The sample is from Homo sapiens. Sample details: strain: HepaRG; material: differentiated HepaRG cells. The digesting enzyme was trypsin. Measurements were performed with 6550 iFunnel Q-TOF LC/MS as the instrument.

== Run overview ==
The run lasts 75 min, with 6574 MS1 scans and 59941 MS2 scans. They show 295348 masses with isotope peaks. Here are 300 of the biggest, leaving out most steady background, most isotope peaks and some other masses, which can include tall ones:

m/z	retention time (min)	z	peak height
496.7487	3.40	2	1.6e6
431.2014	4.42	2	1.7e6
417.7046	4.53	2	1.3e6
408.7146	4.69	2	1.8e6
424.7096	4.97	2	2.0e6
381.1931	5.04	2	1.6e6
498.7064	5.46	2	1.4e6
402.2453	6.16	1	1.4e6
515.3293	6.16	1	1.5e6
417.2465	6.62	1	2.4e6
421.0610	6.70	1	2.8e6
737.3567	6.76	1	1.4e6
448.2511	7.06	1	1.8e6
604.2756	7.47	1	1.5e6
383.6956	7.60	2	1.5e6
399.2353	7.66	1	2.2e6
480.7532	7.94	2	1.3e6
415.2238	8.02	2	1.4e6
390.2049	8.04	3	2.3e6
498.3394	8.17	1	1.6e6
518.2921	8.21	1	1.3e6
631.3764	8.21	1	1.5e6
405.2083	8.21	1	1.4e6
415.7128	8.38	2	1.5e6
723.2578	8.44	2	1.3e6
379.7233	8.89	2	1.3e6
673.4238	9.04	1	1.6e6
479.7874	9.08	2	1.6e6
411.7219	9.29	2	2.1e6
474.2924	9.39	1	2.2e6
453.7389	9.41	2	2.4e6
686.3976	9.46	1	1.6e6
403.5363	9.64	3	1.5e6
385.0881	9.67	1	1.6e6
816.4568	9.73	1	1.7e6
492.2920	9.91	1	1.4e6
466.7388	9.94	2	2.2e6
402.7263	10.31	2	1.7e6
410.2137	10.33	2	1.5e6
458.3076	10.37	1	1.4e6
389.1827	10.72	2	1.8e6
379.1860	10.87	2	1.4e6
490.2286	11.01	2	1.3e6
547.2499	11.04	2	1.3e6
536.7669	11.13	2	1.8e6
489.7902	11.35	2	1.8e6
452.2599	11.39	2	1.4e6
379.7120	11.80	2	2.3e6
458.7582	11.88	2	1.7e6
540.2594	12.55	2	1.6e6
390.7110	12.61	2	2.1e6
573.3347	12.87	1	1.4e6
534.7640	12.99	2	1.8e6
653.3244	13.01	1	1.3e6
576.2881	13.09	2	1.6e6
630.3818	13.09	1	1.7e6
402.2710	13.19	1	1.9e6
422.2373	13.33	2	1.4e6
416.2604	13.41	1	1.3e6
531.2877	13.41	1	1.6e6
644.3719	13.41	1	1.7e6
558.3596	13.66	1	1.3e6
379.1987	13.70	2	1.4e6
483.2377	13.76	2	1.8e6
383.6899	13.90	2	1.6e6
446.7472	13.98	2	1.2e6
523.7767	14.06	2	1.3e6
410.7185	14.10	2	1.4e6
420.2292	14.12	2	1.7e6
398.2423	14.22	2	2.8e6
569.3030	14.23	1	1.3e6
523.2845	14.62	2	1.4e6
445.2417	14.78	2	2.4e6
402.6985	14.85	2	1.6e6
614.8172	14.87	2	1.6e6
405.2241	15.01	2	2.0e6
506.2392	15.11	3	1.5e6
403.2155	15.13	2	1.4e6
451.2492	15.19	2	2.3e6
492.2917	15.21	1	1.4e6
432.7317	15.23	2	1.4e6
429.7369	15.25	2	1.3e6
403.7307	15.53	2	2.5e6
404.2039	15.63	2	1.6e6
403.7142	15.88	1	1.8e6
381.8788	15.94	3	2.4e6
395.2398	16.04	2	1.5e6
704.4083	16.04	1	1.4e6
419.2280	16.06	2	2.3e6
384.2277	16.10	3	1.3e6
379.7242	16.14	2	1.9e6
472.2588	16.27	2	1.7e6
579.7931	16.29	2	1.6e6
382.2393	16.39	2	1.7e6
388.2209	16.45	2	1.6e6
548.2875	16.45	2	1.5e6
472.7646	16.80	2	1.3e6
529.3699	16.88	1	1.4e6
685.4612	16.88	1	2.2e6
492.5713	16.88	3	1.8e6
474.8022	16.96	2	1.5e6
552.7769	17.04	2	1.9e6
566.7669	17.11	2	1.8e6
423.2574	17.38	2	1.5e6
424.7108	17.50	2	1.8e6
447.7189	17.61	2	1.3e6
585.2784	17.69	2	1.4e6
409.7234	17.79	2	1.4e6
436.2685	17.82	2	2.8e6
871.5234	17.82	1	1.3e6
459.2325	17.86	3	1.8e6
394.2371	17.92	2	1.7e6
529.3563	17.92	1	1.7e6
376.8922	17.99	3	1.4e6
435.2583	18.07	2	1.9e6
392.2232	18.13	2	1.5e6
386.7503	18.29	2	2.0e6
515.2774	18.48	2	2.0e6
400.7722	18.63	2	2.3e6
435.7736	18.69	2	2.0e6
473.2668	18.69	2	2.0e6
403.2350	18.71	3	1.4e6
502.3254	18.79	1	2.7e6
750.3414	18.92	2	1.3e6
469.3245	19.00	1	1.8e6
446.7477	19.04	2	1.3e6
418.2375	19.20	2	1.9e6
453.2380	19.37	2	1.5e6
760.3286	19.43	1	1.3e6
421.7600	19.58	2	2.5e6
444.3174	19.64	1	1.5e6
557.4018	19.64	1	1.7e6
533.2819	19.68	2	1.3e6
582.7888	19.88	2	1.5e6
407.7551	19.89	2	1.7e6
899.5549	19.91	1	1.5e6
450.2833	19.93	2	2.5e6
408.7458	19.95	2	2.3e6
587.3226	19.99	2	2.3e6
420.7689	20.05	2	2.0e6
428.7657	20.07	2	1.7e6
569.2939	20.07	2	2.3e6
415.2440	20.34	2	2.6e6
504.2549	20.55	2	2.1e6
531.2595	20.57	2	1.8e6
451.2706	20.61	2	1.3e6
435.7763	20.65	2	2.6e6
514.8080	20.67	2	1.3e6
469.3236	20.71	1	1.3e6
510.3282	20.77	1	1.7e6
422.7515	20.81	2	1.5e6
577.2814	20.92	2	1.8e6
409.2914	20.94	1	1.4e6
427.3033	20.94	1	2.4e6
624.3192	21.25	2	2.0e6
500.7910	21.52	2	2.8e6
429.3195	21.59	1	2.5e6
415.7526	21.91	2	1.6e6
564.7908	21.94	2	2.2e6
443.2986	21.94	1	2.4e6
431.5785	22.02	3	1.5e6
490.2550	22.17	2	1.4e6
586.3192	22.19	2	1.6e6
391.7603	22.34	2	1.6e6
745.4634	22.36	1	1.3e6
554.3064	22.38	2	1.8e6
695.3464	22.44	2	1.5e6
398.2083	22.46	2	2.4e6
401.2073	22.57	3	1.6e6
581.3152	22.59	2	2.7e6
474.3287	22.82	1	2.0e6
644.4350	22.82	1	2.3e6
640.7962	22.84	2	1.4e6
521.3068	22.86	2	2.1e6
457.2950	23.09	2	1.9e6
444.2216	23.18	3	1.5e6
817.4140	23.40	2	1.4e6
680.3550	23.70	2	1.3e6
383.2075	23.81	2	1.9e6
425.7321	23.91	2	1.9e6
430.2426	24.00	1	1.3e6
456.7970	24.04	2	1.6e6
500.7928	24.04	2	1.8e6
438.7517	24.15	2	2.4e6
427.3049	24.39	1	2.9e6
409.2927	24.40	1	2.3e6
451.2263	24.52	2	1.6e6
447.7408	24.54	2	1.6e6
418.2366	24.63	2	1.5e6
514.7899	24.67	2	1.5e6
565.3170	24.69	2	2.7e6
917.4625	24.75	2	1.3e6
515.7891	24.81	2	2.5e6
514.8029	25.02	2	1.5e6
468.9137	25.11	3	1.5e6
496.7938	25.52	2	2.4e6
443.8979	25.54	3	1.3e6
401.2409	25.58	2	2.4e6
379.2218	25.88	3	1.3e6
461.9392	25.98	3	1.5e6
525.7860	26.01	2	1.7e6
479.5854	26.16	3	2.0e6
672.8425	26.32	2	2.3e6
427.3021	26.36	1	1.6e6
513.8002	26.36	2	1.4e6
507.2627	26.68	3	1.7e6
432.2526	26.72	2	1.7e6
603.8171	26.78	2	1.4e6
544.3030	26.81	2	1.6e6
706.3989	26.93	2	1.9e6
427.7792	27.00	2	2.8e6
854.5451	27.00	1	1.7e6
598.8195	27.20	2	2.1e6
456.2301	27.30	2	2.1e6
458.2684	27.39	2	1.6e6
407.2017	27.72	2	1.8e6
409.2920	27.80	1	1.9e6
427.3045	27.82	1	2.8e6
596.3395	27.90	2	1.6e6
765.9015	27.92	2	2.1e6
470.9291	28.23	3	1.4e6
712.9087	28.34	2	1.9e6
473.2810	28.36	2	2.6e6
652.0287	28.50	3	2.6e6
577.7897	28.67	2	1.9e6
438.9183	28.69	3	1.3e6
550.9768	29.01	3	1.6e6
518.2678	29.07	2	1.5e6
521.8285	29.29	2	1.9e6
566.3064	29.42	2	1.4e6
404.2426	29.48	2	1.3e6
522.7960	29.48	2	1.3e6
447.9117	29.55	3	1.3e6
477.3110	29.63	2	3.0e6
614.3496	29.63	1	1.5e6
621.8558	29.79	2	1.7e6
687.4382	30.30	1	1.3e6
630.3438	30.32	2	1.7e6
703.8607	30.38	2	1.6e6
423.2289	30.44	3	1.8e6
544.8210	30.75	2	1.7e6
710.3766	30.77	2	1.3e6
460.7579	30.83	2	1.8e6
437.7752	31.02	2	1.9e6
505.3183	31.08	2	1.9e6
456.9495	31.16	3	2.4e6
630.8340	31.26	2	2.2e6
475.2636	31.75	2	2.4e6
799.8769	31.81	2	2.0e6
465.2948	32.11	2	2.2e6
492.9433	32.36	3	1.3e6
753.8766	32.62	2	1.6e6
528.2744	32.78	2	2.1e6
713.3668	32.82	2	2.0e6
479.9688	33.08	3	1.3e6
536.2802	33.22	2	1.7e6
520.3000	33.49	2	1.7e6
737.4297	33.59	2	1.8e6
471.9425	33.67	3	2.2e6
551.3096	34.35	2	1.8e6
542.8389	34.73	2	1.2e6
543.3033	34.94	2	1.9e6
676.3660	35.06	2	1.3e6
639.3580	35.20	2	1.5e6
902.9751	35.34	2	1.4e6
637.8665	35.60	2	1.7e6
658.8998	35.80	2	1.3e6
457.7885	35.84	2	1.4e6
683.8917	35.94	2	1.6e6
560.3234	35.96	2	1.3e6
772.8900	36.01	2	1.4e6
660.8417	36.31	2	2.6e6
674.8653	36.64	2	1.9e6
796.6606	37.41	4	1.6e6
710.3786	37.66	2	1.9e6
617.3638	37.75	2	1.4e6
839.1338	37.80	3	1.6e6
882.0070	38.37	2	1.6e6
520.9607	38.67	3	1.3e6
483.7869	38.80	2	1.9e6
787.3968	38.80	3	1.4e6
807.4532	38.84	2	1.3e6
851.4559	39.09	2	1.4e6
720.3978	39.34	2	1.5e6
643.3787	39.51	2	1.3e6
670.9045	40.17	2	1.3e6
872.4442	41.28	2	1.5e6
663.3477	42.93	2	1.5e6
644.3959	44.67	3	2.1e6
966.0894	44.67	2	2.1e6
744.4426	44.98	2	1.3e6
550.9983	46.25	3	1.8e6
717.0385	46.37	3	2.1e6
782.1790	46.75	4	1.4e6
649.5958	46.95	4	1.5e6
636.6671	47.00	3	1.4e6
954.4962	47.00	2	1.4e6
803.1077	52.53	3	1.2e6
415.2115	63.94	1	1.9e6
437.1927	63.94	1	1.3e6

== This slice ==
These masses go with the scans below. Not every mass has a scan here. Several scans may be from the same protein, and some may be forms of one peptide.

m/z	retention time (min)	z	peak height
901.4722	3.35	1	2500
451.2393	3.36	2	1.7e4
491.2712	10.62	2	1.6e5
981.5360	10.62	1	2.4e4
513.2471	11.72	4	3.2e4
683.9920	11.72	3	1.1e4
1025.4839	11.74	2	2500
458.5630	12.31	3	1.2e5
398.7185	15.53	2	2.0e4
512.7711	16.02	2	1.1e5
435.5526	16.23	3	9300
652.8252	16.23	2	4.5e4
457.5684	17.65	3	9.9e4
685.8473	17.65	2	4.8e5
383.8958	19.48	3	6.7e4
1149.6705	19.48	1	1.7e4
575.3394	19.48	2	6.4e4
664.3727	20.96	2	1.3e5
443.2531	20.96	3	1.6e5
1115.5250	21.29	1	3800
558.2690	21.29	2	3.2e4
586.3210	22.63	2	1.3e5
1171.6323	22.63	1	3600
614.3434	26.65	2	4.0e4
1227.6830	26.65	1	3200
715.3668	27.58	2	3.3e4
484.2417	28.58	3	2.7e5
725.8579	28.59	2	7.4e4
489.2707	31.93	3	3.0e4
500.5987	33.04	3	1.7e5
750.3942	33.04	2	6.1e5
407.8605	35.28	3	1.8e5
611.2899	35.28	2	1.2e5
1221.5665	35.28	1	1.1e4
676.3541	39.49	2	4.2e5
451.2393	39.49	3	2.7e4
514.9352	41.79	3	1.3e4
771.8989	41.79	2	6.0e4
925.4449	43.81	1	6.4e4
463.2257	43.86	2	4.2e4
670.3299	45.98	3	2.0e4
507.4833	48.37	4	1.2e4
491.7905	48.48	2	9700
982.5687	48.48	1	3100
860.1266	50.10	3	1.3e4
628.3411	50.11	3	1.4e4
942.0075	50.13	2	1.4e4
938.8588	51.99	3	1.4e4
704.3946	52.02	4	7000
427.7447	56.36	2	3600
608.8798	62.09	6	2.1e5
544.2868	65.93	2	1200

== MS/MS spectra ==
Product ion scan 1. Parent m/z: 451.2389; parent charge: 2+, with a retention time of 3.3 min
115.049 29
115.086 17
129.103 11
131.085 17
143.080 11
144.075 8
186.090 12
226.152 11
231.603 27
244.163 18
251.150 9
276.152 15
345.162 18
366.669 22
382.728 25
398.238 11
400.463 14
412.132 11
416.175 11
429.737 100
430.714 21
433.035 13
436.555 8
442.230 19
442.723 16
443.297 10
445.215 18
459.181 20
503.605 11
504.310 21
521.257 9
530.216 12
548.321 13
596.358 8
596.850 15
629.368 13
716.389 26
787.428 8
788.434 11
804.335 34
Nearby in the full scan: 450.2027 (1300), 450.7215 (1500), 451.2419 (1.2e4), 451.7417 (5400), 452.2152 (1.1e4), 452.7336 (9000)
First choice: [Carbamyl]-AASGEAKPK [90%]
Protein: Histone H1.4 (H1-4, P10412) (or a close relative)
Annotated peaks: 244.163 (y(2)+); 443.297 (y(4)+); 629.368 (y(6)+); 716.389 (y(7)+); 787.428 (y(8)+); 115.049 (b(1)+); 186.090 (b(2)+); 459.181 (b(5)+); 530.216 (b(6)+); 129.103 (y(1)-H2O+); 226.152 (y(2)-H2O+); 442.230 (precursor-H2O++); 442.723 (precursor-NH3++)

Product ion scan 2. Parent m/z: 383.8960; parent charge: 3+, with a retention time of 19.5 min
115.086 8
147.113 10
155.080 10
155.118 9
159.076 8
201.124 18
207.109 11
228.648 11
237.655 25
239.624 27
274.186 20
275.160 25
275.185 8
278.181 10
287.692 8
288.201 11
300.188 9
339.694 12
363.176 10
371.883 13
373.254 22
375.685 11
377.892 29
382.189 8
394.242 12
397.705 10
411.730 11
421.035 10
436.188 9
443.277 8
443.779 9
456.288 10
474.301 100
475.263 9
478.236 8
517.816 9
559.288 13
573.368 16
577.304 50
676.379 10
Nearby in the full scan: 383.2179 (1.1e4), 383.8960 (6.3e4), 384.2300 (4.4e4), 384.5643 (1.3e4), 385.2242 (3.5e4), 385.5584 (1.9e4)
First choice: GHSVPVVTVVR [99%]
Protein: Protein HTATIP2 (HTATIP2, Q9BUP3)
Annotated peaks: 274.186 (y(2)+); 373.254 (y(3)+); 474.301 (y(4)+); 237.655 (y(4)++); 573.368 (y(5)+); 478.236 (b(5)+); 239.624 (b(5)++); 577.304 (b(6)+); 676.379 (b(7)+); 456.288 (y(4)-H2O+); 228.648 (y(4)-H2O++); 278.181 (y(5)-H2O++); 363.176 (b(4)-H2O+); 559.288 (b(6)-H2O+); 377.892 (precursor-H2O+++); 201.124 (VT internal); 300.188 (VVT internal)

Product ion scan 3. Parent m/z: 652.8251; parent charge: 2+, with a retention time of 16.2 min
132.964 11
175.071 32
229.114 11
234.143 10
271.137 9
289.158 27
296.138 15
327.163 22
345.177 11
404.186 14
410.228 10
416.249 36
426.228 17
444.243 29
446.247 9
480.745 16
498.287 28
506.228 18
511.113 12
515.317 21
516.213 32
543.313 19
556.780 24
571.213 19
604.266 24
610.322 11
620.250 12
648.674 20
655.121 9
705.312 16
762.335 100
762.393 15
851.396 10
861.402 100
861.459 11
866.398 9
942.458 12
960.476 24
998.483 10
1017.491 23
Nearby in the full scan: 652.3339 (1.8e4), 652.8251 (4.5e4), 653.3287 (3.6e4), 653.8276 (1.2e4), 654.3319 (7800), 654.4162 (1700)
First choice: SSIGVVGTAEDNR [99%]
Protein: D-dopachrome decarboxylase (DDT, P30046) (or a close relative)
Annotated peaks: 289.158 (y(2)+); 404.186 (y(3)+); 604.266 (y(5)+); 705.312 (y(6)+); 762.335 (y(7)+); 861.402 (y(8)+); 960.476 (y(9)+); 480.745 (y(9)++); 1017.491 (y(10)+); 175.071 (b(2)+); 345.177 (b(4)+); 444.243 (b(5)+); 543.313 (b(6)+); 942.458 (y(9)-H2O+); 556.780 (y(11)-H2O++); 327.163 (b(4)-H2O+); 426.228 (b(5)-H2O+); 998.483 (b(11)-H2O+); 416.249 (a(5)+); 515.317 (a(6)+)

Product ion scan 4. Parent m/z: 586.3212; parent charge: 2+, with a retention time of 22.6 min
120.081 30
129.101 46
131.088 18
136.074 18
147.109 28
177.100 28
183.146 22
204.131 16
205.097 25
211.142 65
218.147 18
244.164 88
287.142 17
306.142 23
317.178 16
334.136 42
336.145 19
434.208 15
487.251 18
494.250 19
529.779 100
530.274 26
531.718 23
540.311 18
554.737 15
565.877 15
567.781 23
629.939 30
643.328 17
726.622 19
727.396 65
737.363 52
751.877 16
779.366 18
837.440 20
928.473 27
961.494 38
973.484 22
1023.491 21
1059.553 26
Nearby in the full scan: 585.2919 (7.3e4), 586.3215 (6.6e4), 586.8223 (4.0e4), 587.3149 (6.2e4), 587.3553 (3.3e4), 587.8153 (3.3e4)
First choice: IPYAPSGEIPK [90%]
Protein: UDP-glucose 6-dehydrogenase (UGDH, O60701)
Annotated peaks: 244.164 (y(2)+); 727.396 (y(7)+); 961.494 (y(9)+); 529.779 (y(10)++); 211.142 (b(2)+); 928.473 (b(9)+); 129.101 (y(1)-H2O+); 183.146 (a(2)+); 136.074 (imm Y)

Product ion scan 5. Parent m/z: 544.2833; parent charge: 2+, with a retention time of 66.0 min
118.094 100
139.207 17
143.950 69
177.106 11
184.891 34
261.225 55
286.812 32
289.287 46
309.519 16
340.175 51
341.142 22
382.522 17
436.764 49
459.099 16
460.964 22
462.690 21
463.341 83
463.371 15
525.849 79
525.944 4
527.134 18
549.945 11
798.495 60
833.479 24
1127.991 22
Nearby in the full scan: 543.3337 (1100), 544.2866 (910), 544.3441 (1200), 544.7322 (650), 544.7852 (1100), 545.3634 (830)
First choice: none found

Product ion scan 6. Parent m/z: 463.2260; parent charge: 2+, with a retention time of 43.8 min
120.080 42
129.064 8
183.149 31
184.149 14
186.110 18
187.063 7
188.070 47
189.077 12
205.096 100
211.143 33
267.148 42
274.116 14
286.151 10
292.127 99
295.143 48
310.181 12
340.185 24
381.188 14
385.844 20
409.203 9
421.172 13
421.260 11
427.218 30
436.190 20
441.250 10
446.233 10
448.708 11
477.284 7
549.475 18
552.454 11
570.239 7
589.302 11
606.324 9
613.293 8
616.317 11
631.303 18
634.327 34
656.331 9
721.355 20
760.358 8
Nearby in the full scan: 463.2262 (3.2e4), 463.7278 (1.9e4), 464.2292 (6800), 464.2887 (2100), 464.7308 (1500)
First choice: FFPLESW [90%]
Protein: D-dopachrome decarboxylase (DDT, P30046)
Annotated peaks: 205.096 (y(1)+); 292.127 (y(2)+); 421.172 (y(3)+); 631.303 (y(5)+); 295.143 (b(2)+); 634.327 (b(5)+); 721.355 (b(6)+); 274.116 (y(2)-H2O+); 613.293 (y(5)-H2O+); 760.358 (y(6)-H2O+); 616.317 (b(5)-H2O+); 267.148 (a(2)+); 606.324 (a(5)+); 183.149 (PL-CO internal); 211.143 (PL internal); 340.185 (PLE internal); 427.218 (PLES internal); 120.080 (imm F)

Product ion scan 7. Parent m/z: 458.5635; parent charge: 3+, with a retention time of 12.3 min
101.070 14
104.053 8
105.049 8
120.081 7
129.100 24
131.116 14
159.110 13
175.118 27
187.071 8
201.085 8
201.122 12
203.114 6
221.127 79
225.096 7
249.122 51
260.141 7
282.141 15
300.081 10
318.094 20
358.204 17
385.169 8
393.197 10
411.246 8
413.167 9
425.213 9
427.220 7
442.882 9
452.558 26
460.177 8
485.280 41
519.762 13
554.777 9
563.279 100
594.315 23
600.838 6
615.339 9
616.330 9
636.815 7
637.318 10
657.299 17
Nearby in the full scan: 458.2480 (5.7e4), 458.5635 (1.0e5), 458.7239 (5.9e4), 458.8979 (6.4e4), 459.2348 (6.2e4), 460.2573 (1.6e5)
First choice: TFSGQTHGFVHR [99%]
Protein: Carboxymethylenebutenolidase homolog (CMBL, Q96DG6)
Annotated peaks: 175.118 (y(1)+); 411.246 (y(3)+); 615.339 (y(5)+); 427.220 (y(7)++); 519.762 (y(9)++); 563.279 (y(10)++); 636.815 (y(11)++); 249.122 (b(2)+); 554.777 (y(10)-NH3++); 221.127 (a(2)+); 452.558 (precursor-H2O+++); 101.070 (imm Q); 120.081 (imm F); 637.318 (y(11)++ iso1)

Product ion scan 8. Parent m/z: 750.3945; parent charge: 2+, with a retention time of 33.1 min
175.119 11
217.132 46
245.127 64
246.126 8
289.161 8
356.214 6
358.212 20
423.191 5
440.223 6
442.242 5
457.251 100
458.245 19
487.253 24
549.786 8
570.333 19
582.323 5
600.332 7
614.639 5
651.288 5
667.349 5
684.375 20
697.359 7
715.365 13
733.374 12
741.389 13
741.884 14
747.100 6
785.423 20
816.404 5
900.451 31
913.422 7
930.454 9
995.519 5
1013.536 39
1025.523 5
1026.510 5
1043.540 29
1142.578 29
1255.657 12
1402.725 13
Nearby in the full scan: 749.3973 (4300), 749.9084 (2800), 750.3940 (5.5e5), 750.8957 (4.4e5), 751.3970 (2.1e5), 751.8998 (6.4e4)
First choice: PFLELDTNLPANR [99%]
Protein: D-dopachrome decarboxylase (DDT, P30046) (or a close relative)
Annotated peaks: 175.119 (y(1)+); 289.161 (y(2)+); 457.251 (y(4)+); 570.333 (y(5)+); 684.375 (y(6)+); 785.423 (y(7)+); 900.451 (y(8)+); 1013.536 (y(9)+); 1142.578 (y(10)+); 1255.657 (y(11)+); 1402.725 (y(12)+); 245.127 (b(2)+); 358.212 (b(3)+); 487.253 (b(4)+); 600.332 (b(5)+); 715.365 (b(6)+); 816.404 (b(7)+); 930.454 (b(8)+); 1043.540 (b(9)+); 440.223 (y(4)-NH3+); 667.349 (y(6)-NH3+); 995.519 (y(9)-H2O+); 582.323 (b(5)-H2O+); 697.359 (b(6)-H2O+); 913.422 (b(8)-NH3+); 1025.523 (b(9)-H2O+); 1026.510 (b(9)-NH3+); 217.132 (a(2)+); 741.389 (precursor-H2O++); 741.884 (precursor-NH3++); 356.214 (LEL internal)

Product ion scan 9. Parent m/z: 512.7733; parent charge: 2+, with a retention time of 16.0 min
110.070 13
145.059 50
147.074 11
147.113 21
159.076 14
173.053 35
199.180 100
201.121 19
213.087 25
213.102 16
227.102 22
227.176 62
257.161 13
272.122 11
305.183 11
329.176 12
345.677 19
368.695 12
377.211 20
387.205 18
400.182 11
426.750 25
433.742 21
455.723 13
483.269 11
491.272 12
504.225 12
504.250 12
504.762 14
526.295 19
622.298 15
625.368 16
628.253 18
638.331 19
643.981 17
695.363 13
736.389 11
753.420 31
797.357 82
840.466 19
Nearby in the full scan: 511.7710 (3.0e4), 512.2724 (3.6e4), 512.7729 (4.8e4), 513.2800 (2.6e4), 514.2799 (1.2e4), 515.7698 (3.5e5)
First choice: [Carbamyl]-EVQVEHIK [90%]
Protein: Carboxymethylenebutenolidase homolog (CMBL, Q96DG6)
Annotated peaks: 147.113 (y(1)+); 526.295 (y(4)+); 625.368 (y(5)+); 753.420 (y(6)+); 377.211 (y(6)++); 426.750 (y(7)++); 173.053 (b(1)+); 272.122 (b(2)+); 400.182 (b(3)+); 736.389 (y(6)-NH3+); 368.695 (y(6)-NH3++); 145.059 (a(1)+); 504.250 (precursor-NH3++); 110.070 (imm H)

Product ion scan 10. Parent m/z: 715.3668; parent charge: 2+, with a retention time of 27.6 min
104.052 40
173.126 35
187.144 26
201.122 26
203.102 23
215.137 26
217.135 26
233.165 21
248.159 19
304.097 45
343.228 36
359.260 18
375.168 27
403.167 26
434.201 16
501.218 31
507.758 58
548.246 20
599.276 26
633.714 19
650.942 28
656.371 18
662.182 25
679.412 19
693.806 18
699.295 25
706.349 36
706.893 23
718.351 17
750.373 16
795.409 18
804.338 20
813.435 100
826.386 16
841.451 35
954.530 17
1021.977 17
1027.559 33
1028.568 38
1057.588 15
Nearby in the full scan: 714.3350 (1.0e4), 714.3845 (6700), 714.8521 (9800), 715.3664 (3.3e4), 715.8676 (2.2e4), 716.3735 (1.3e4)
First choice: GDMVTLPAGIYHR [90%]
Protein: Acireductone dioxygenase (ADI1, Q9BV57)
Annotated peaks: 813.435 (y(7)+); 1027.559 (y(9)+); 304.097 (b(3)+); 403.167 (b(4)+); 599.276 (b(6)-H2O+); 375.168 (a(4)+); 706.349 (precursor-H2O++); 104.052 (imm M); 1028.568 (y(9)+ iso1)

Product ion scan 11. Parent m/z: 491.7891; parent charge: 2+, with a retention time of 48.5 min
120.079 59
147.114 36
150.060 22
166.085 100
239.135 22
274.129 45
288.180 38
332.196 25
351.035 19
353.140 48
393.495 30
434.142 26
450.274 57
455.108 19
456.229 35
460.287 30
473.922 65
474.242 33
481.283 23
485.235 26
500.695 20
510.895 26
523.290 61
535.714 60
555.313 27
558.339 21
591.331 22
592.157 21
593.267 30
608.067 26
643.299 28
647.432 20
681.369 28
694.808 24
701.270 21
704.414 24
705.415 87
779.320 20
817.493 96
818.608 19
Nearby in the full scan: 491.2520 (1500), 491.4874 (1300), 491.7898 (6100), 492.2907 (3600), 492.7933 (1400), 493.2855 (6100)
First choice: KAFLPFLF [85%]
Protein: Polyprenal reductase (SRD5A3, Q9H8P0)
Annotated peaks: 166.085 (y(1)+); 523.290 (y(4)+); 460.287 (b(4)+); 704.414 (b(6)+); 817.493 (b(7)+); 332.196 (AFL internal); 120.079 (imm F)

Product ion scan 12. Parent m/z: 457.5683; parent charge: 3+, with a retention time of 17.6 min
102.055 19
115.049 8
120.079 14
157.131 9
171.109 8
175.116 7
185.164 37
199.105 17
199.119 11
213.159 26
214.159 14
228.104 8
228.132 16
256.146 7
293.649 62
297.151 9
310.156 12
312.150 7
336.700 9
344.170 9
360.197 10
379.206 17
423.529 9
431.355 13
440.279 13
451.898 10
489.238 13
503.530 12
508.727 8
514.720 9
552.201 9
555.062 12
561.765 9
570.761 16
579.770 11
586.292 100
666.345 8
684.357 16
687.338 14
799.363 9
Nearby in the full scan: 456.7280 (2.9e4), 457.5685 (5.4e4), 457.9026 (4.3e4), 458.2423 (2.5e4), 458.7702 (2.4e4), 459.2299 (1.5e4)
First choice: VLIGGDETPEGQR [99%]
Protein: UDP-glucose 6-dehydrogenase (UGDH, O60701)
Annotated peaks: 175.116 (y(1)+); 360.197 (y(3)+); 489.238 (y(4)+); 586.292 (y(5)+); 293.649 (y(5)++); 687.338 (y(6)+); 344.170 (y(6)++); 579.770 (y(11)++); 213.159 (b(2)+); 440.279 (b(5)+); 684.357 (b(7)+); 514.720 (y(10)-NH3++); 570.761 (y(11)-H2O++); 666.345 (b(7)-H2O+); 185.164 (a(2)+); 115.049 (GG internal); 199.105 (TP internal); 228.132 (IGG internal); 102.055 (imm E)

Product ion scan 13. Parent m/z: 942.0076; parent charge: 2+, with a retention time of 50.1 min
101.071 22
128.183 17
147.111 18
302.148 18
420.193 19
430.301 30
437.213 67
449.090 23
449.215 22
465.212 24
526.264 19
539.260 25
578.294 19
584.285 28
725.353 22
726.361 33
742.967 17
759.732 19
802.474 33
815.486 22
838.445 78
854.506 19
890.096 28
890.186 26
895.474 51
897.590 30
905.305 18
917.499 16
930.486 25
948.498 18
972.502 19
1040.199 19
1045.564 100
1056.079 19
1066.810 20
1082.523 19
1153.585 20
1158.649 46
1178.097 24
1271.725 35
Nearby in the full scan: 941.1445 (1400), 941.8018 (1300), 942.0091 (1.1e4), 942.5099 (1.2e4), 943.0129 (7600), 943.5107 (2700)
First choice: GPFYFILGADPQFGLIK [99%]
Protein: Serine/threonine-protein phosphatase CPPED1 (CPPED1, Q9BRF8)
Annotated peaks: 147.111 (y(1)+); 430.301 (y(4)+); 802.474 (y(7)+); 917.499 (y(8)+); 1045.564 (y(10)+); 1158.649 (y(11)+); 1271.725 (y(12)+); 302.148 (b(3)+); 465.212 (b(4)+); 725.353 (b(6)+); 838.445 (b(7)+); 895.474 (b(8)+); 948.498 (b(9)-H2O+); 437.213 (a(4)+); 101.071 (imm Q)

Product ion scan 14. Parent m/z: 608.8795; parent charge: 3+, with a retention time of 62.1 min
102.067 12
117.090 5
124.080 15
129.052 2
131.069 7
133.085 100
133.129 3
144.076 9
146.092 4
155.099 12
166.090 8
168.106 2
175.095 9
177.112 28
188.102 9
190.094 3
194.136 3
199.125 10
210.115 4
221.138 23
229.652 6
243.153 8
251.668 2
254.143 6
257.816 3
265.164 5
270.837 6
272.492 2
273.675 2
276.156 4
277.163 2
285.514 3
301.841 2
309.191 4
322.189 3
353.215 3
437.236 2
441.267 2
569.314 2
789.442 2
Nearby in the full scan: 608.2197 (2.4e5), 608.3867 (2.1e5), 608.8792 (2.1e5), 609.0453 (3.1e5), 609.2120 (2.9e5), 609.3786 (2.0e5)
First choice: none found

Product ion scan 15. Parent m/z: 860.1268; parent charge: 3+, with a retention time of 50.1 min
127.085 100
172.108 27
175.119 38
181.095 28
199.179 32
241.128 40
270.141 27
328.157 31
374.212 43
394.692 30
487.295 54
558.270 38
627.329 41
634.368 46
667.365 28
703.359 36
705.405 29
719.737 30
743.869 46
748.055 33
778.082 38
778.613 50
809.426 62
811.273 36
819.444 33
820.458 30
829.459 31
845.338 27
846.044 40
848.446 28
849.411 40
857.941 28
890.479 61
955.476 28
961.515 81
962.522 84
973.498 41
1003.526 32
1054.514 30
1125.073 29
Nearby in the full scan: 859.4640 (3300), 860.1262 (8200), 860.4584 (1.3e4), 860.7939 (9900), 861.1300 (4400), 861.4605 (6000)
First choice: ILTTNTWSSELSK[Carbamyl]LAANAFLAQR [30%]; alternatively [Carbamyl]-ILTTNTWSSELSKLAANAFLAQR [10%]
Protein: UDP-glucose 6-dehydrogenase (UGDH, O60701), if the peptide is right
Annotated peaks under the best match: 175.119 (y(1)+); 374.212 (y(3)+); 487.295 (y(4)+); 634.368 (y(5)+); 705.405 (y(6)+); 819.444 (y(7)+); 890.479 (y(8)+); 961.515 (y(9)+); 809.426 (b(14)++); 627.329 (b(6)-NH3+); 743.869 (b(13)-H2O++); 199.179 (a(2)+); 962.522 (y(9)+ iso1)

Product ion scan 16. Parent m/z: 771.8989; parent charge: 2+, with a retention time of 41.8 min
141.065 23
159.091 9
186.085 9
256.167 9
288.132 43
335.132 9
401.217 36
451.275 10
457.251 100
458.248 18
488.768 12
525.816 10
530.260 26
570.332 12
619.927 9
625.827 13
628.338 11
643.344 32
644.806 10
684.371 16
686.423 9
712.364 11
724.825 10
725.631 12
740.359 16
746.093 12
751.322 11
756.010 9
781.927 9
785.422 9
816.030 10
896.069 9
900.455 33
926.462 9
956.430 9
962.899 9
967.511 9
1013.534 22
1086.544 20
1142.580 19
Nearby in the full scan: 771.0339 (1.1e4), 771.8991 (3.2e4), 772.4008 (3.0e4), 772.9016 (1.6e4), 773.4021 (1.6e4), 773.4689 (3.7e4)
Against scan 8, this peptide measures about 43.01 Da heavier. Shared peaks include scan 8's y(4)+, y(5)+, y(6)+, y(7)+, y(8)+, y(9)+ and y(10)+. Moved by the same mass: that scan's b(2)+ to 288.132, b(3)+ to 401.217, b(4)+ to 530.260, b(5)+ to 643.344, b(9)+ to 1086.544.
First choice: [Carbamyl]-PFLELDTNLPANR [85%]
Protein: D-dopachrome decarboxylase (DDT, P30046) (or a close relative)
Annotated peaks: 457.251 (y(4)+); 570.332 (y(5)+); 684.371 (y(6)+); 785.422 (y(7)+); 900.455 (y(8)+); 1013.534 (y(9)+); 1142.580 (y(10)+); 628.338 (y(11)++); 141.065 (b(1)+); 288.132 (b(2)+); 401.217 (b(3)+); 530.260 (b(4)+); 643.344 (b(5)+); 1086.544 (b(9)+); 740.359 (b(6)-H2O+); 956.430 (b(8)-NH3+); 186.085 (AN internal)

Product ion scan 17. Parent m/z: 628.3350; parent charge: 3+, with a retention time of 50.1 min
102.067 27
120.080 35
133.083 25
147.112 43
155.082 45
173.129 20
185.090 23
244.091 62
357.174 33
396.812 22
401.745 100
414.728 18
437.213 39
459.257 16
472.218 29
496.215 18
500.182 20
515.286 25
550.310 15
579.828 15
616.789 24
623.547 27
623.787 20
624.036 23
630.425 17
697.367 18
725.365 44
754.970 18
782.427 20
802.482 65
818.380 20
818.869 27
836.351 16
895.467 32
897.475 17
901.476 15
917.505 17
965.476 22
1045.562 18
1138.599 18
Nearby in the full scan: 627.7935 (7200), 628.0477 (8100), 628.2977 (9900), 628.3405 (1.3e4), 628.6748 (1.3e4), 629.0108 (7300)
Same neutral mass as scan 13, in a different charge state and at about the same time. Recurring here: that scan's b(6)+, b(8)+, y(1)+, y(7)+, y(8)+ and y(10)+.
First choice: GPFYFILGADPQFGLIK [90%]
Protein: Serine/threonine-protein phosphatase CPPED1 (CPPED1, Q9BRF8)
Annotated peaks: 147.112 (y(1)+); 802.482 (y(7)+); 401.745 (y(7)++); 917.505 (y(8)+); 459.257 (y(8)++); 1045.562 (y(10)+); 579.828 (y(11)++); 155.082 (b(2)+); 725.365 (b(6)+); 895.467 (b(8)+); 782.427 (y(14)-H2O++); 697.367 (a(6)+); 244.091 (GAD internal); 357.174 (LGAD internal); 120.080 (imm F)

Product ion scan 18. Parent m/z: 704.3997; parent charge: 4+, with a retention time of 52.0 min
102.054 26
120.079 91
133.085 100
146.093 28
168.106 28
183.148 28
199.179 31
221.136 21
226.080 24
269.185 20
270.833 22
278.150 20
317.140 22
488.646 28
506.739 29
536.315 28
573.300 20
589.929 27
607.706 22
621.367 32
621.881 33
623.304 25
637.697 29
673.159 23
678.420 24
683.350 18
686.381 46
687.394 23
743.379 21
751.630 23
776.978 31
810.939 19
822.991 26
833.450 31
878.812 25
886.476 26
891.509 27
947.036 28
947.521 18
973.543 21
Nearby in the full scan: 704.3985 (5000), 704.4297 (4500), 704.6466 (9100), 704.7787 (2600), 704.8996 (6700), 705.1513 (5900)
First choice: NPTLFIFAENDVVIPLKDVSLLTQK [90%]
Protein: Carboxymethylenebutenolidase homolog (CMBL, Q96DG6)
Annotated peaks: 621.367 (y(11)++); 776.978 (y(14)++); 891.509 (y(16)++); 637.697 (y(17)+++); 573.300 (b(5)+); 686.381 (b(6)+); 833.450 (b(7)+); 947.036 (y(17)-H2O++); 886.476 (b(8)-H2O+); 947.521 (b(17)-H2O++); 102.054 (imm E); 120.079 (imm F)

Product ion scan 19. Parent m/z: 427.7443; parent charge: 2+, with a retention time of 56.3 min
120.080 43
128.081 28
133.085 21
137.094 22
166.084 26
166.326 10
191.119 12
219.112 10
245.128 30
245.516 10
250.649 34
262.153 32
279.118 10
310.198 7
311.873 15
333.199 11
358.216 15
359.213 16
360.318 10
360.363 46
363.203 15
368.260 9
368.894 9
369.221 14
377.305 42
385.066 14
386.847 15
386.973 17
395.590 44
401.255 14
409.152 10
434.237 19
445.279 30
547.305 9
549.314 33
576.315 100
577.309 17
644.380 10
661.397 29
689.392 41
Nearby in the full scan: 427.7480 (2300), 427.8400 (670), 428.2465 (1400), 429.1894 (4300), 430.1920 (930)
Against scan 11, the neutral mass is about 128.09 Da lighter. Recurring here: scan 11's y(1)+. Shifted by that mass: that scan's b(6)+ to 576.315 (b(5)+ here), b(7)+ to 689.392 (b(6)+ here).
First choice: AFLPFLF [85%]
Protein: Polyprenal reductase (SRD5A3, Q9H8P0)
Annotated peaks: 166.084 (y(1)+); 219.112 (b(2)+); 576.315 (b(5)+); 689.392 (b(6)+); 191.119 (a(2)+); 120.080 (imm F)

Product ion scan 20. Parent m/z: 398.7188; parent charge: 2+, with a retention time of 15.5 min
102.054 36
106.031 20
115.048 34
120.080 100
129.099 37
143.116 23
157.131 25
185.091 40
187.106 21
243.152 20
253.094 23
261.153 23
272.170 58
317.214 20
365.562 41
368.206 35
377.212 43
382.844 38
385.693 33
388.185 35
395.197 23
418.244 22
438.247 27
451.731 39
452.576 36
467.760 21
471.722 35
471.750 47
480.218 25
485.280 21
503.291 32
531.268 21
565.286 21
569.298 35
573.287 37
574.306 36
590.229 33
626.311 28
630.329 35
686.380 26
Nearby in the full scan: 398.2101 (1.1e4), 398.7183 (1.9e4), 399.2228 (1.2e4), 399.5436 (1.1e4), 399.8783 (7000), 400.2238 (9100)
First choice: no reliable match

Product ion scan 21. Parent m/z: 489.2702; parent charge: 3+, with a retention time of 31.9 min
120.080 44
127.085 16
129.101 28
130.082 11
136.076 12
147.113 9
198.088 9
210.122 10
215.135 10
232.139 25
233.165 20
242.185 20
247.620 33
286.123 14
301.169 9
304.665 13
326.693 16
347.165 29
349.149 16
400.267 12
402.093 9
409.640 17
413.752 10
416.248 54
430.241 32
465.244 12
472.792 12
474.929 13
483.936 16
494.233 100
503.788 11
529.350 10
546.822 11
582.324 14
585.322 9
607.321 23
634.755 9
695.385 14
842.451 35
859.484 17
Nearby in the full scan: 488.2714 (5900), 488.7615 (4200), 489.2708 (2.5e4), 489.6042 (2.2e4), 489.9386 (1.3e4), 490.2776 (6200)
First choice: K[Carbamyl]MLKPAFIFDGR [25%]; alternatively KMLK[Carbamyl]PAFIFDGR [10%]
Protein: UDP-glucose 6-dehydrogenase (UGDH, O60701), if the peptide is right
Annotated peaks under the best match: 232.139 (y(2)+); 347.165 (y(3)+); 494.233 (y(4)+); 247.620 (y(4)++); 607.321 (y(5)+); 582.324 (y(10)++); 859.484 (b(7)+); 430.241 (b(7)++); 286.123 (b(2)-NH3+); 695.385 (b(6)-NH3+); 842.451 (b(7)-NH3+); 242.185 (LK internal); 120.080 (imm F)

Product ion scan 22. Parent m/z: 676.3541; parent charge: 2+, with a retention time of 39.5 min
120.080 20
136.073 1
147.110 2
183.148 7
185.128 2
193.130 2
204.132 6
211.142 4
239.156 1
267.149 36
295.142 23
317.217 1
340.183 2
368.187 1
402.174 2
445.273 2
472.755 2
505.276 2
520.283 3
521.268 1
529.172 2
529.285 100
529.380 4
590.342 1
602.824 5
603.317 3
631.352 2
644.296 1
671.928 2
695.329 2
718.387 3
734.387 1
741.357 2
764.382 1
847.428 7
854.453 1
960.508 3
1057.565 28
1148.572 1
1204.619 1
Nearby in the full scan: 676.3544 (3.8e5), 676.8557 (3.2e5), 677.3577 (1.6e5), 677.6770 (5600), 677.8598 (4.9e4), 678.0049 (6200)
Compared with scan 6, the neutral mass is about 426.26 Da heavier. Recurring here: that scan's b(2)+. Shifted by that mass: scan 6's y(1)+ to 631.352 (y(5)+ here), y(2)+ to 718.387 (y(6)+ here), y(3)+ to 847.428 (y(7)+ here), y(5)+ to 1057.565 (y(9)+ here).
First choice: FFPLESWQIGK [99%]
Protein: D-dopachrome decarboxylase (DDT, P30046)
Annotated peaks: 147.110 (y(1)+); 204.132 (y(2)+); 317.217 (y(3)+); 445.273 (y(4)+); 631.352 (y(5)+); 718.387 (y(6)+); 847.428 (y(7)+); 960.508 (y(8)+); 1057.565 (y(9)+); 529.285 (y(9)++); 1204.619 (y(10)+); 602.824 (y(10)++); 295.142 (b(2)+); 505.276 (b(4)+); 1148.572 (b(9)+); 520.283 (y(9)-H2O++); 267.149 (a(2)+); 183.148 (PL-CO internal); 211.142 (PL internal); 340.183 (PLE internal); 402.174 (SWQ internal); 741.357 (PLESWQ internal); 120.080 (imm F)

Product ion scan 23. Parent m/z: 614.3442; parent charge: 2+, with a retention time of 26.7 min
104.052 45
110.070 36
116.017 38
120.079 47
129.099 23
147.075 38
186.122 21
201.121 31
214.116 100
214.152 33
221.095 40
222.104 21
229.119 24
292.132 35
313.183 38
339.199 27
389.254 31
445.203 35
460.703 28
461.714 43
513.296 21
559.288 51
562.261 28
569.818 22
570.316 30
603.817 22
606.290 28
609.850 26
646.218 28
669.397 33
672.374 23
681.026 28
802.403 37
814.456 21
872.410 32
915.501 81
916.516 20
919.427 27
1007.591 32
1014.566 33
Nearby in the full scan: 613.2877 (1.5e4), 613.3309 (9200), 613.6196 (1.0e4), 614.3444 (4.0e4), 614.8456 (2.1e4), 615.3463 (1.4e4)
First choice: VNVTVRPGLAMA [99%]
Protein: D-dopachrome decarboxylase (DDT, P30046) (or a close relative)
Annotated peaks: 221.095 (y(2)+); 292.132 (y(3)+); 559.288 (y(6)+); 814.456 (y(8)+); 915.501 (y(9)+); 1014.566 (y(10)+); 214.116 (b(2)+); 313.183 (b(3)+); 513.296 (b(5)+); 669.397 (b(6)+); 1007.591 (b(10)+); 569.818 (b(11)++); 186.122 (a(2)+); 201.121 (VT internal); 339.199 (PGLA internal); 104.052 (imm M); 570.316 (b(11)++ iso1)

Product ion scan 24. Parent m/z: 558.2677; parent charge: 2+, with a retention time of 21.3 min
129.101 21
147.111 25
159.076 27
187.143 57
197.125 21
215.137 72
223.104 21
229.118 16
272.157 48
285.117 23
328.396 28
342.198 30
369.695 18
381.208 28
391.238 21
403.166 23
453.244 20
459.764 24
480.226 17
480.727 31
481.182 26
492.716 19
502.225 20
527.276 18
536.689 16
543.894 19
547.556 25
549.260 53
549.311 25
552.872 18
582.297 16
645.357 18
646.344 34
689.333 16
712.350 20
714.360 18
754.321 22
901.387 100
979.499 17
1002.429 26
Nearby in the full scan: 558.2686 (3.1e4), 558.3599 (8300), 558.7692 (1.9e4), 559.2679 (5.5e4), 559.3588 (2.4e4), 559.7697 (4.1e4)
First choice: LTFDEEAYK [99%]
Protein: Protein HTATIP2 (HTATIP2, Q9BUP3)
Annotated peaks: 147.111 (y(1)+); 381.208 (y(3)+); 754.321 (y(6)+); 901.387 (y(7)+); 1002.429 (y(8)+); 215.137 (b(2)+); 129.101 (y(1)-H2O+); 492.716 (y(8)-H2O++); 197.125 (b(2)-H2O+); 187.143 (a(2)+); 549.260 (precursor-H2O++)

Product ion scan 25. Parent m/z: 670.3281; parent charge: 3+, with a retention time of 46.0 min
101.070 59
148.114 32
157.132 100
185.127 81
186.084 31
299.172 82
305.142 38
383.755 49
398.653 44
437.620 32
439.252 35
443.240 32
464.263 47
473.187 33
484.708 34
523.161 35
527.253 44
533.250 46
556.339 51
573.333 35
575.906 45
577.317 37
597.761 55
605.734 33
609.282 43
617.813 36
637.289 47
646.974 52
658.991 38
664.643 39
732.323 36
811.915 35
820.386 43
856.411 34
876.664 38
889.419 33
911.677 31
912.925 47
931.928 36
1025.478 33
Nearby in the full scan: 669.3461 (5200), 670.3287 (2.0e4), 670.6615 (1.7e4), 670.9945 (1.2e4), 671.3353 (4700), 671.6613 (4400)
First choice: none found

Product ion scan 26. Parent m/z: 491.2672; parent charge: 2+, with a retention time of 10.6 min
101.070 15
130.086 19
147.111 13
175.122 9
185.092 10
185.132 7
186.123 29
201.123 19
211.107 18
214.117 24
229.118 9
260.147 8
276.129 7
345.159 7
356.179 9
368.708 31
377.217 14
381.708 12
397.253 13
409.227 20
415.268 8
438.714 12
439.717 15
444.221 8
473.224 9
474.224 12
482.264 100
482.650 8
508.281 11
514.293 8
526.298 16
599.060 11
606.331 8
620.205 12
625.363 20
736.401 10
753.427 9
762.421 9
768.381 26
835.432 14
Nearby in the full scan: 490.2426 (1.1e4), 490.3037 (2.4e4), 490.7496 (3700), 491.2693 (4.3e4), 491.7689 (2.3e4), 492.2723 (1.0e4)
Against scan 9, the neutral mass is about 43.01 Da lighter. Recurring here: scan 9's y(1)+, y(4)+, y(5)+, y(6)+ and y(6)++. Shifted by that mass: scan 9's b(2)+ to 229.118.
First choice: EVQVEHIK [90%]
Protein: Carboxymethylenebutenolidase homolog (CMBL, Q96DG6)
Annotated peaks: 147.111 (y(1)+); 397.253 (y(3)+); 526.298 (y(4)+); 625.363 (y(5)+); 753.427 (y(6)+); 377.217 (y(6)++); 229.118 (b(2)+); 835.432 (b(7)+); 130.086 (y(1)-NH3+); 508.281 (y(4)-H2O+); 736.401 (y(6)-NH3+); 368.708 (y(6)-NH3++); 211.107 (b(2)-H2O+); 201.123 (a(2)+); 482.264 (precursor-H2O++); 101.070 (imm Q)

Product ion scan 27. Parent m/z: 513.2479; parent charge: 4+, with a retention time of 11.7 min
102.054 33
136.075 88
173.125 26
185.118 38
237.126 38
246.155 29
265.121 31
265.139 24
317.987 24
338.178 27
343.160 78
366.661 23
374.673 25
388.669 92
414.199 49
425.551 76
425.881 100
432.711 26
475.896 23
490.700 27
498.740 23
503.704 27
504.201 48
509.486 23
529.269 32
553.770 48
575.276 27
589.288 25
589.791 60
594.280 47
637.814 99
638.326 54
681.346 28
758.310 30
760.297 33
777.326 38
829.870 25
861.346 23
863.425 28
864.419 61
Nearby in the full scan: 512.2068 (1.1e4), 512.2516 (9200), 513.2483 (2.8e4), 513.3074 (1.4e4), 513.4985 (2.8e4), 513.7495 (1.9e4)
First choice: KREDC[Carbamidomethyl]SPADKPYIDEAR [90%]
Protein: Carboxymethylenebutenolidase homolog (CMBL, Q96DG6)
Annotated peaks: 246.155 (y(2)+); 863.425 (y(7)+); 553.770 (y(9)++); 589.288 (y(10)++); 637.814 (y(11)++); 425.551 (y(11)+++); 681.346 (y(12)++); 529.269 (b(4)+); 265.139 (b(4)++); 388.669 (b(6)++); 594.280 (b(10)++); 758.310 (b(6)-H2O+); 829.870 (b(14)-NH3++); 102.054 (imm E); 136.075 (imm Y); 425.881 (y(11)+++ iso1)

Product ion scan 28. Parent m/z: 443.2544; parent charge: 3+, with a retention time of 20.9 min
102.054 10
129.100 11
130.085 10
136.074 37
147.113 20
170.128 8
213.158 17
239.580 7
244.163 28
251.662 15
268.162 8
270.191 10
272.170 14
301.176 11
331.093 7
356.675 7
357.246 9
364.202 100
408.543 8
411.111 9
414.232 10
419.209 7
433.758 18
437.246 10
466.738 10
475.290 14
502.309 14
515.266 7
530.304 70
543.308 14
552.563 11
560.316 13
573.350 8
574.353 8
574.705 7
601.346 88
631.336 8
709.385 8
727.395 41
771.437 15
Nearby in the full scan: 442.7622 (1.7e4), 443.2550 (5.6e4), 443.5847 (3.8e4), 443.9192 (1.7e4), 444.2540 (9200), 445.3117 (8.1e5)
First choice: RIPYAPSGEIPK [90%]
Protein: UDP-glucose 6-dehydrogenase (UGDH, O60701)
Annotated peaks: 147.113 (y(1)+); 244.163 (y(2)+); 357.246 (y(3)+); 543.308 (y(5)+); 727.395 (y(7)+); 364.202 (y(7)++); 270.191 (b(2)+); 530.304 (b(4)+); 601.346 (b(5)+); 301.176 (b(5)++); 129.100 (y(1)-H2O+); 130.085 (y(1)-NH3+); 709.385 (y(7)-H2O+); 502.309 (a(4)+); 573.350 (a(5)+); 437.246 (precursor-H2O+++); 102.054 (imm E); 136.074 (imm Y)

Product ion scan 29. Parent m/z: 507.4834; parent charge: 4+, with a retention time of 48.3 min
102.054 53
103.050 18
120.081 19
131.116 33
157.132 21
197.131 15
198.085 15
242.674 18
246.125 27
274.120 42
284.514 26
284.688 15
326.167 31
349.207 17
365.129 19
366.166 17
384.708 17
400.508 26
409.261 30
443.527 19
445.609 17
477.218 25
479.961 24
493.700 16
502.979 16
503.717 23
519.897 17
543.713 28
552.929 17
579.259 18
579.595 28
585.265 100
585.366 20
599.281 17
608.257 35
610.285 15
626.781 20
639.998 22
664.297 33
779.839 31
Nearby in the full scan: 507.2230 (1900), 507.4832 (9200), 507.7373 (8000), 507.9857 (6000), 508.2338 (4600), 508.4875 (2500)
First choice: none found

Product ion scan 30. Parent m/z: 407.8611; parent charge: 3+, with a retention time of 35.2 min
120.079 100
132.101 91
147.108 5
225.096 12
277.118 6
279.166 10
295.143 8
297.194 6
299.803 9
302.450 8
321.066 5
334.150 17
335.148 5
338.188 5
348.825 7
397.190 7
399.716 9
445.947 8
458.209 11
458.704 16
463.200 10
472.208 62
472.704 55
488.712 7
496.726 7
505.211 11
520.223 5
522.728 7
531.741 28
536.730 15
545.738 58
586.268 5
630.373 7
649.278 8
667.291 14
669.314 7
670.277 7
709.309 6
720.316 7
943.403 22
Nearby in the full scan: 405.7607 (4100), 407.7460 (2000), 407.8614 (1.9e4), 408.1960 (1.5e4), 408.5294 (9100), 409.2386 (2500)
First choice: SHSAHFFEFL [98%]
Protein: D-dopachrome decarboxylase (DDT, P30046) (or a close relative)
Annotated peaks: 132.101 (y(1)+); 279.166 (y(2)+); 225.096 (b(2)+); 520.223 (b(5)+); 667.291 (b(6)+); 334.150 (b(6)++); 943.403 (b(8)+); 472.208 (b(8)++); 545.738 (b(9)++); 649.278 (b(6)-H2O+); 463.200 (b(8)-H2O++); 536.730 (b(9)-H2O++); 277.118 (FE internal); 295.143 (FF internal); 120.079 (imm F)

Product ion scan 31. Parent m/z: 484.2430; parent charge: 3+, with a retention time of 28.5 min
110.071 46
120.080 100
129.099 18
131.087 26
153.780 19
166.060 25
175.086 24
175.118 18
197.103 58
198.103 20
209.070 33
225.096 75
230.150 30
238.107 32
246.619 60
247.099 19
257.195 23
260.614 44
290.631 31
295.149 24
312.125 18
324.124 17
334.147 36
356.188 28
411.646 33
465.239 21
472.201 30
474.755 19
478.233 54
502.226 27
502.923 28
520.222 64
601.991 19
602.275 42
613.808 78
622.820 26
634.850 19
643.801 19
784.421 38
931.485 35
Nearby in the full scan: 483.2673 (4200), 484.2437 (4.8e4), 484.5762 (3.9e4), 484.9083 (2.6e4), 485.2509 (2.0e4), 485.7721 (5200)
Compared with scan 30, the neutral mass is about 229.15 Da heavier. Shared peaks include scan 30's b(2)+, b(5)+, b(6)++ and b(8)++.
First choice: SHSAHFFEFLTK [99%]
Protein: D-dopachrome decarboxylase (DDT, P30046) (or a close relative)
Annotated peaks: 784.421 (y(6)+); 931.485 (y(7)+); 613.808 (y(10)++); 225.096 (b(2)+); 312.125 (b(3)+); 520.222 (b(5)+); 260.614 (b(5)++); 334.147 (b(6)++); 472.201 (b(8)++); 602.275 (b(10)++); 129.099 (y(1)-H2O+); 230.150 (y(2)-H2O+); 643.801 (b(11)-H2O++); 197.103 (a(2)+); 478.233 (precursor-H2O+++); 110.071 (imm H); 120.080 (imm F)

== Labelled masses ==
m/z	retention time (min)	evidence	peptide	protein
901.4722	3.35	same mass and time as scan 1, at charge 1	[Carbamyl]-AASGEAKPK	H1-4 (or a close relative)
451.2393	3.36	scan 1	[Carbamyl]-AASGEAKPK	H1-4 (or a close relative)
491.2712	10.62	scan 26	EVQVEHIK	CMBL
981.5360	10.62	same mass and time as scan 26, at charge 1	EVQVEHIK	CMBL
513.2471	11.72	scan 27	KREDC[Carbamidomethyl]SPADKPYIDEAR	CMBL
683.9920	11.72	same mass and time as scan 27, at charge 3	KREDC[Carbamidomethyl]SPADKPYIDEAR	CMBL
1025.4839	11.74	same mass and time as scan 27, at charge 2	KREDC[Carbamidomethyl]SPADKPYIDEAR	CMBL
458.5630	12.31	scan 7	TFSGQTHGFVHR	CMBL
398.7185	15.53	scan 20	not assigned	-
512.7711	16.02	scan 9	[Carbamyl]-EVQVEHIK	CMBL
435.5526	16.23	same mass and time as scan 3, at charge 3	SSIGVVGTAEDNR	DDT (or a close relative)
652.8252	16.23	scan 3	SSIGVVGTAEDNR	DDT (or a close relative)
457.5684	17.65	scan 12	VLIGGDETPEGQR	UGDH
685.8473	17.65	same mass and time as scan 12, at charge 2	VLIGGDETPEGQR	UGDH
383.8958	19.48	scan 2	GHSVPVVTVVR	HTATIP2
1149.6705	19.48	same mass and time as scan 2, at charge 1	GHSVPVVTVVR	HTATIP2
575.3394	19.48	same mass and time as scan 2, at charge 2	GHSVPVVTVVR	HTATIP2
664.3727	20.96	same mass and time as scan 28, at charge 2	RIPYAPSGEIPK	UGDH
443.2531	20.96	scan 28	RIPYAPSGEIPK	UGDH
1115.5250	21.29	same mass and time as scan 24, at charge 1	LTFDEEAYK	HTATIP2
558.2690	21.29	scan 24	LTFDEEAYK	HTATIP2
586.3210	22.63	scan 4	IPYAPSGEIPK	UGDH
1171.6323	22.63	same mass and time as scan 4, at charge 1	IPYAPSGEIPK	UGDH
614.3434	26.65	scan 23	VNVTVRPGLAMA	DDT (or a close relative)
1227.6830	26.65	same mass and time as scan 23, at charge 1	VNVTVRPGLAMA	DDT (or a close relative)
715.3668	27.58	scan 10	GDMVTLPAGIYHR	ADI1
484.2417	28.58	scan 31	SHSAHFFEFLTK	DDT (or a close relative)
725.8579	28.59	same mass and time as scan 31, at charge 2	SHSAHFFEFLTK	DDT (or a close relative)
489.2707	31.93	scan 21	K[Carbamyl]MLKPAFIFDGR (only a guess)	UGDH, if the peptide is right
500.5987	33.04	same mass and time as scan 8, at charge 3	PFLELDTNLPANR	DDT (or a close relative)
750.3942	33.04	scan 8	PFLELDTNLPANR	DDT (or a close relative)
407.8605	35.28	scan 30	SHSAHFFEFL	DDT (or a close relative)
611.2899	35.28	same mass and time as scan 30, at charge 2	SHSAHFFEFL	DDT (or a close relative)
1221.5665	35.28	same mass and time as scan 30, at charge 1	SHSAHFFEFL	DDT (or a close relative)
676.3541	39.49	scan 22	FFPLESWQIGK	DDT
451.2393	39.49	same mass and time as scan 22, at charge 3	FFPLESWQIGK	DDT
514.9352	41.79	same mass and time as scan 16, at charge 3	[Carbamyl]-PFLELDTNLPANR	DDT (or a close relative)
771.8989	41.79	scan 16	[Carbamyl]-PFLELDTNLPANR	DDT (or a close relative)
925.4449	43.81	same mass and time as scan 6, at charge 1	FFPLESW	DDT
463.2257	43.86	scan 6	FFPLESW	DDT
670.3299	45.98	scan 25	not assigned	-
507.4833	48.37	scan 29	not assigned	-
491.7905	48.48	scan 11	KAFLPFLF	SRD5A3
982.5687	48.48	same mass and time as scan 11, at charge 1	KAFLPFLF	SRD5A3
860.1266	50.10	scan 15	ILTTNTWSSELSK[Carbamyl]LAANAFLAQR (only a guess)	UGDH, if the peptide is right
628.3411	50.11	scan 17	GPFYFILGADPQFGLIK	CPPED1
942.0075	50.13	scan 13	GPFYFILGADPQFGLIK	CPPED1
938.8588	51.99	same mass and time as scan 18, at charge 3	NPTLFIFAENDVVIPLKDVSLLTQK	CMBL
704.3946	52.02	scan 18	NPTLFIFAENDVVIPLKDVSLLTQK	CMBL
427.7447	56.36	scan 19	AFLPFLF	SRD5A3
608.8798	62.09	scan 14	not assigned	-
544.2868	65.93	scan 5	not assigned	-

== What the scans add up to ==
- Scans 2 and 24: 2 peptides of Protein HTATIP2 (HTATIP2, Q9BUP3). These scans cover residues 55-63 and 198-208 of its 242 residues.
- Scans 3, 6, 8, 16, 22, 23, 30 and 31: 7 peptides of D-dopachrome decarboxylase (DDT, P30046). These scans cover residues 2-14, 38-49, 63-87 and 100-110 of its 118 residues. 5 of the peptides could also come from a close relative.
- Scans 4, 12 and 28: 3 peptides of UDP-glucose 6-dehydrogenase (UGDH, O60701). These scans cover residues 178-190 and 470-481 of its 494 residues. Scans 15 and 21 may belong here too.
- Scans 7, 9, 18, 26 and 27: 4 peptides of Carboxymethylenebutenolidase homolog (CMBL, Q96DG6). These scans cover residues 24-31, 169-193 and 206-234 of its 245 residues.
- Scans 11 and 19: 2 peptides of Polyprenal reductase (SRD5A3, Q9H8P0). These scans cover residues 311-318 of its 318 residues.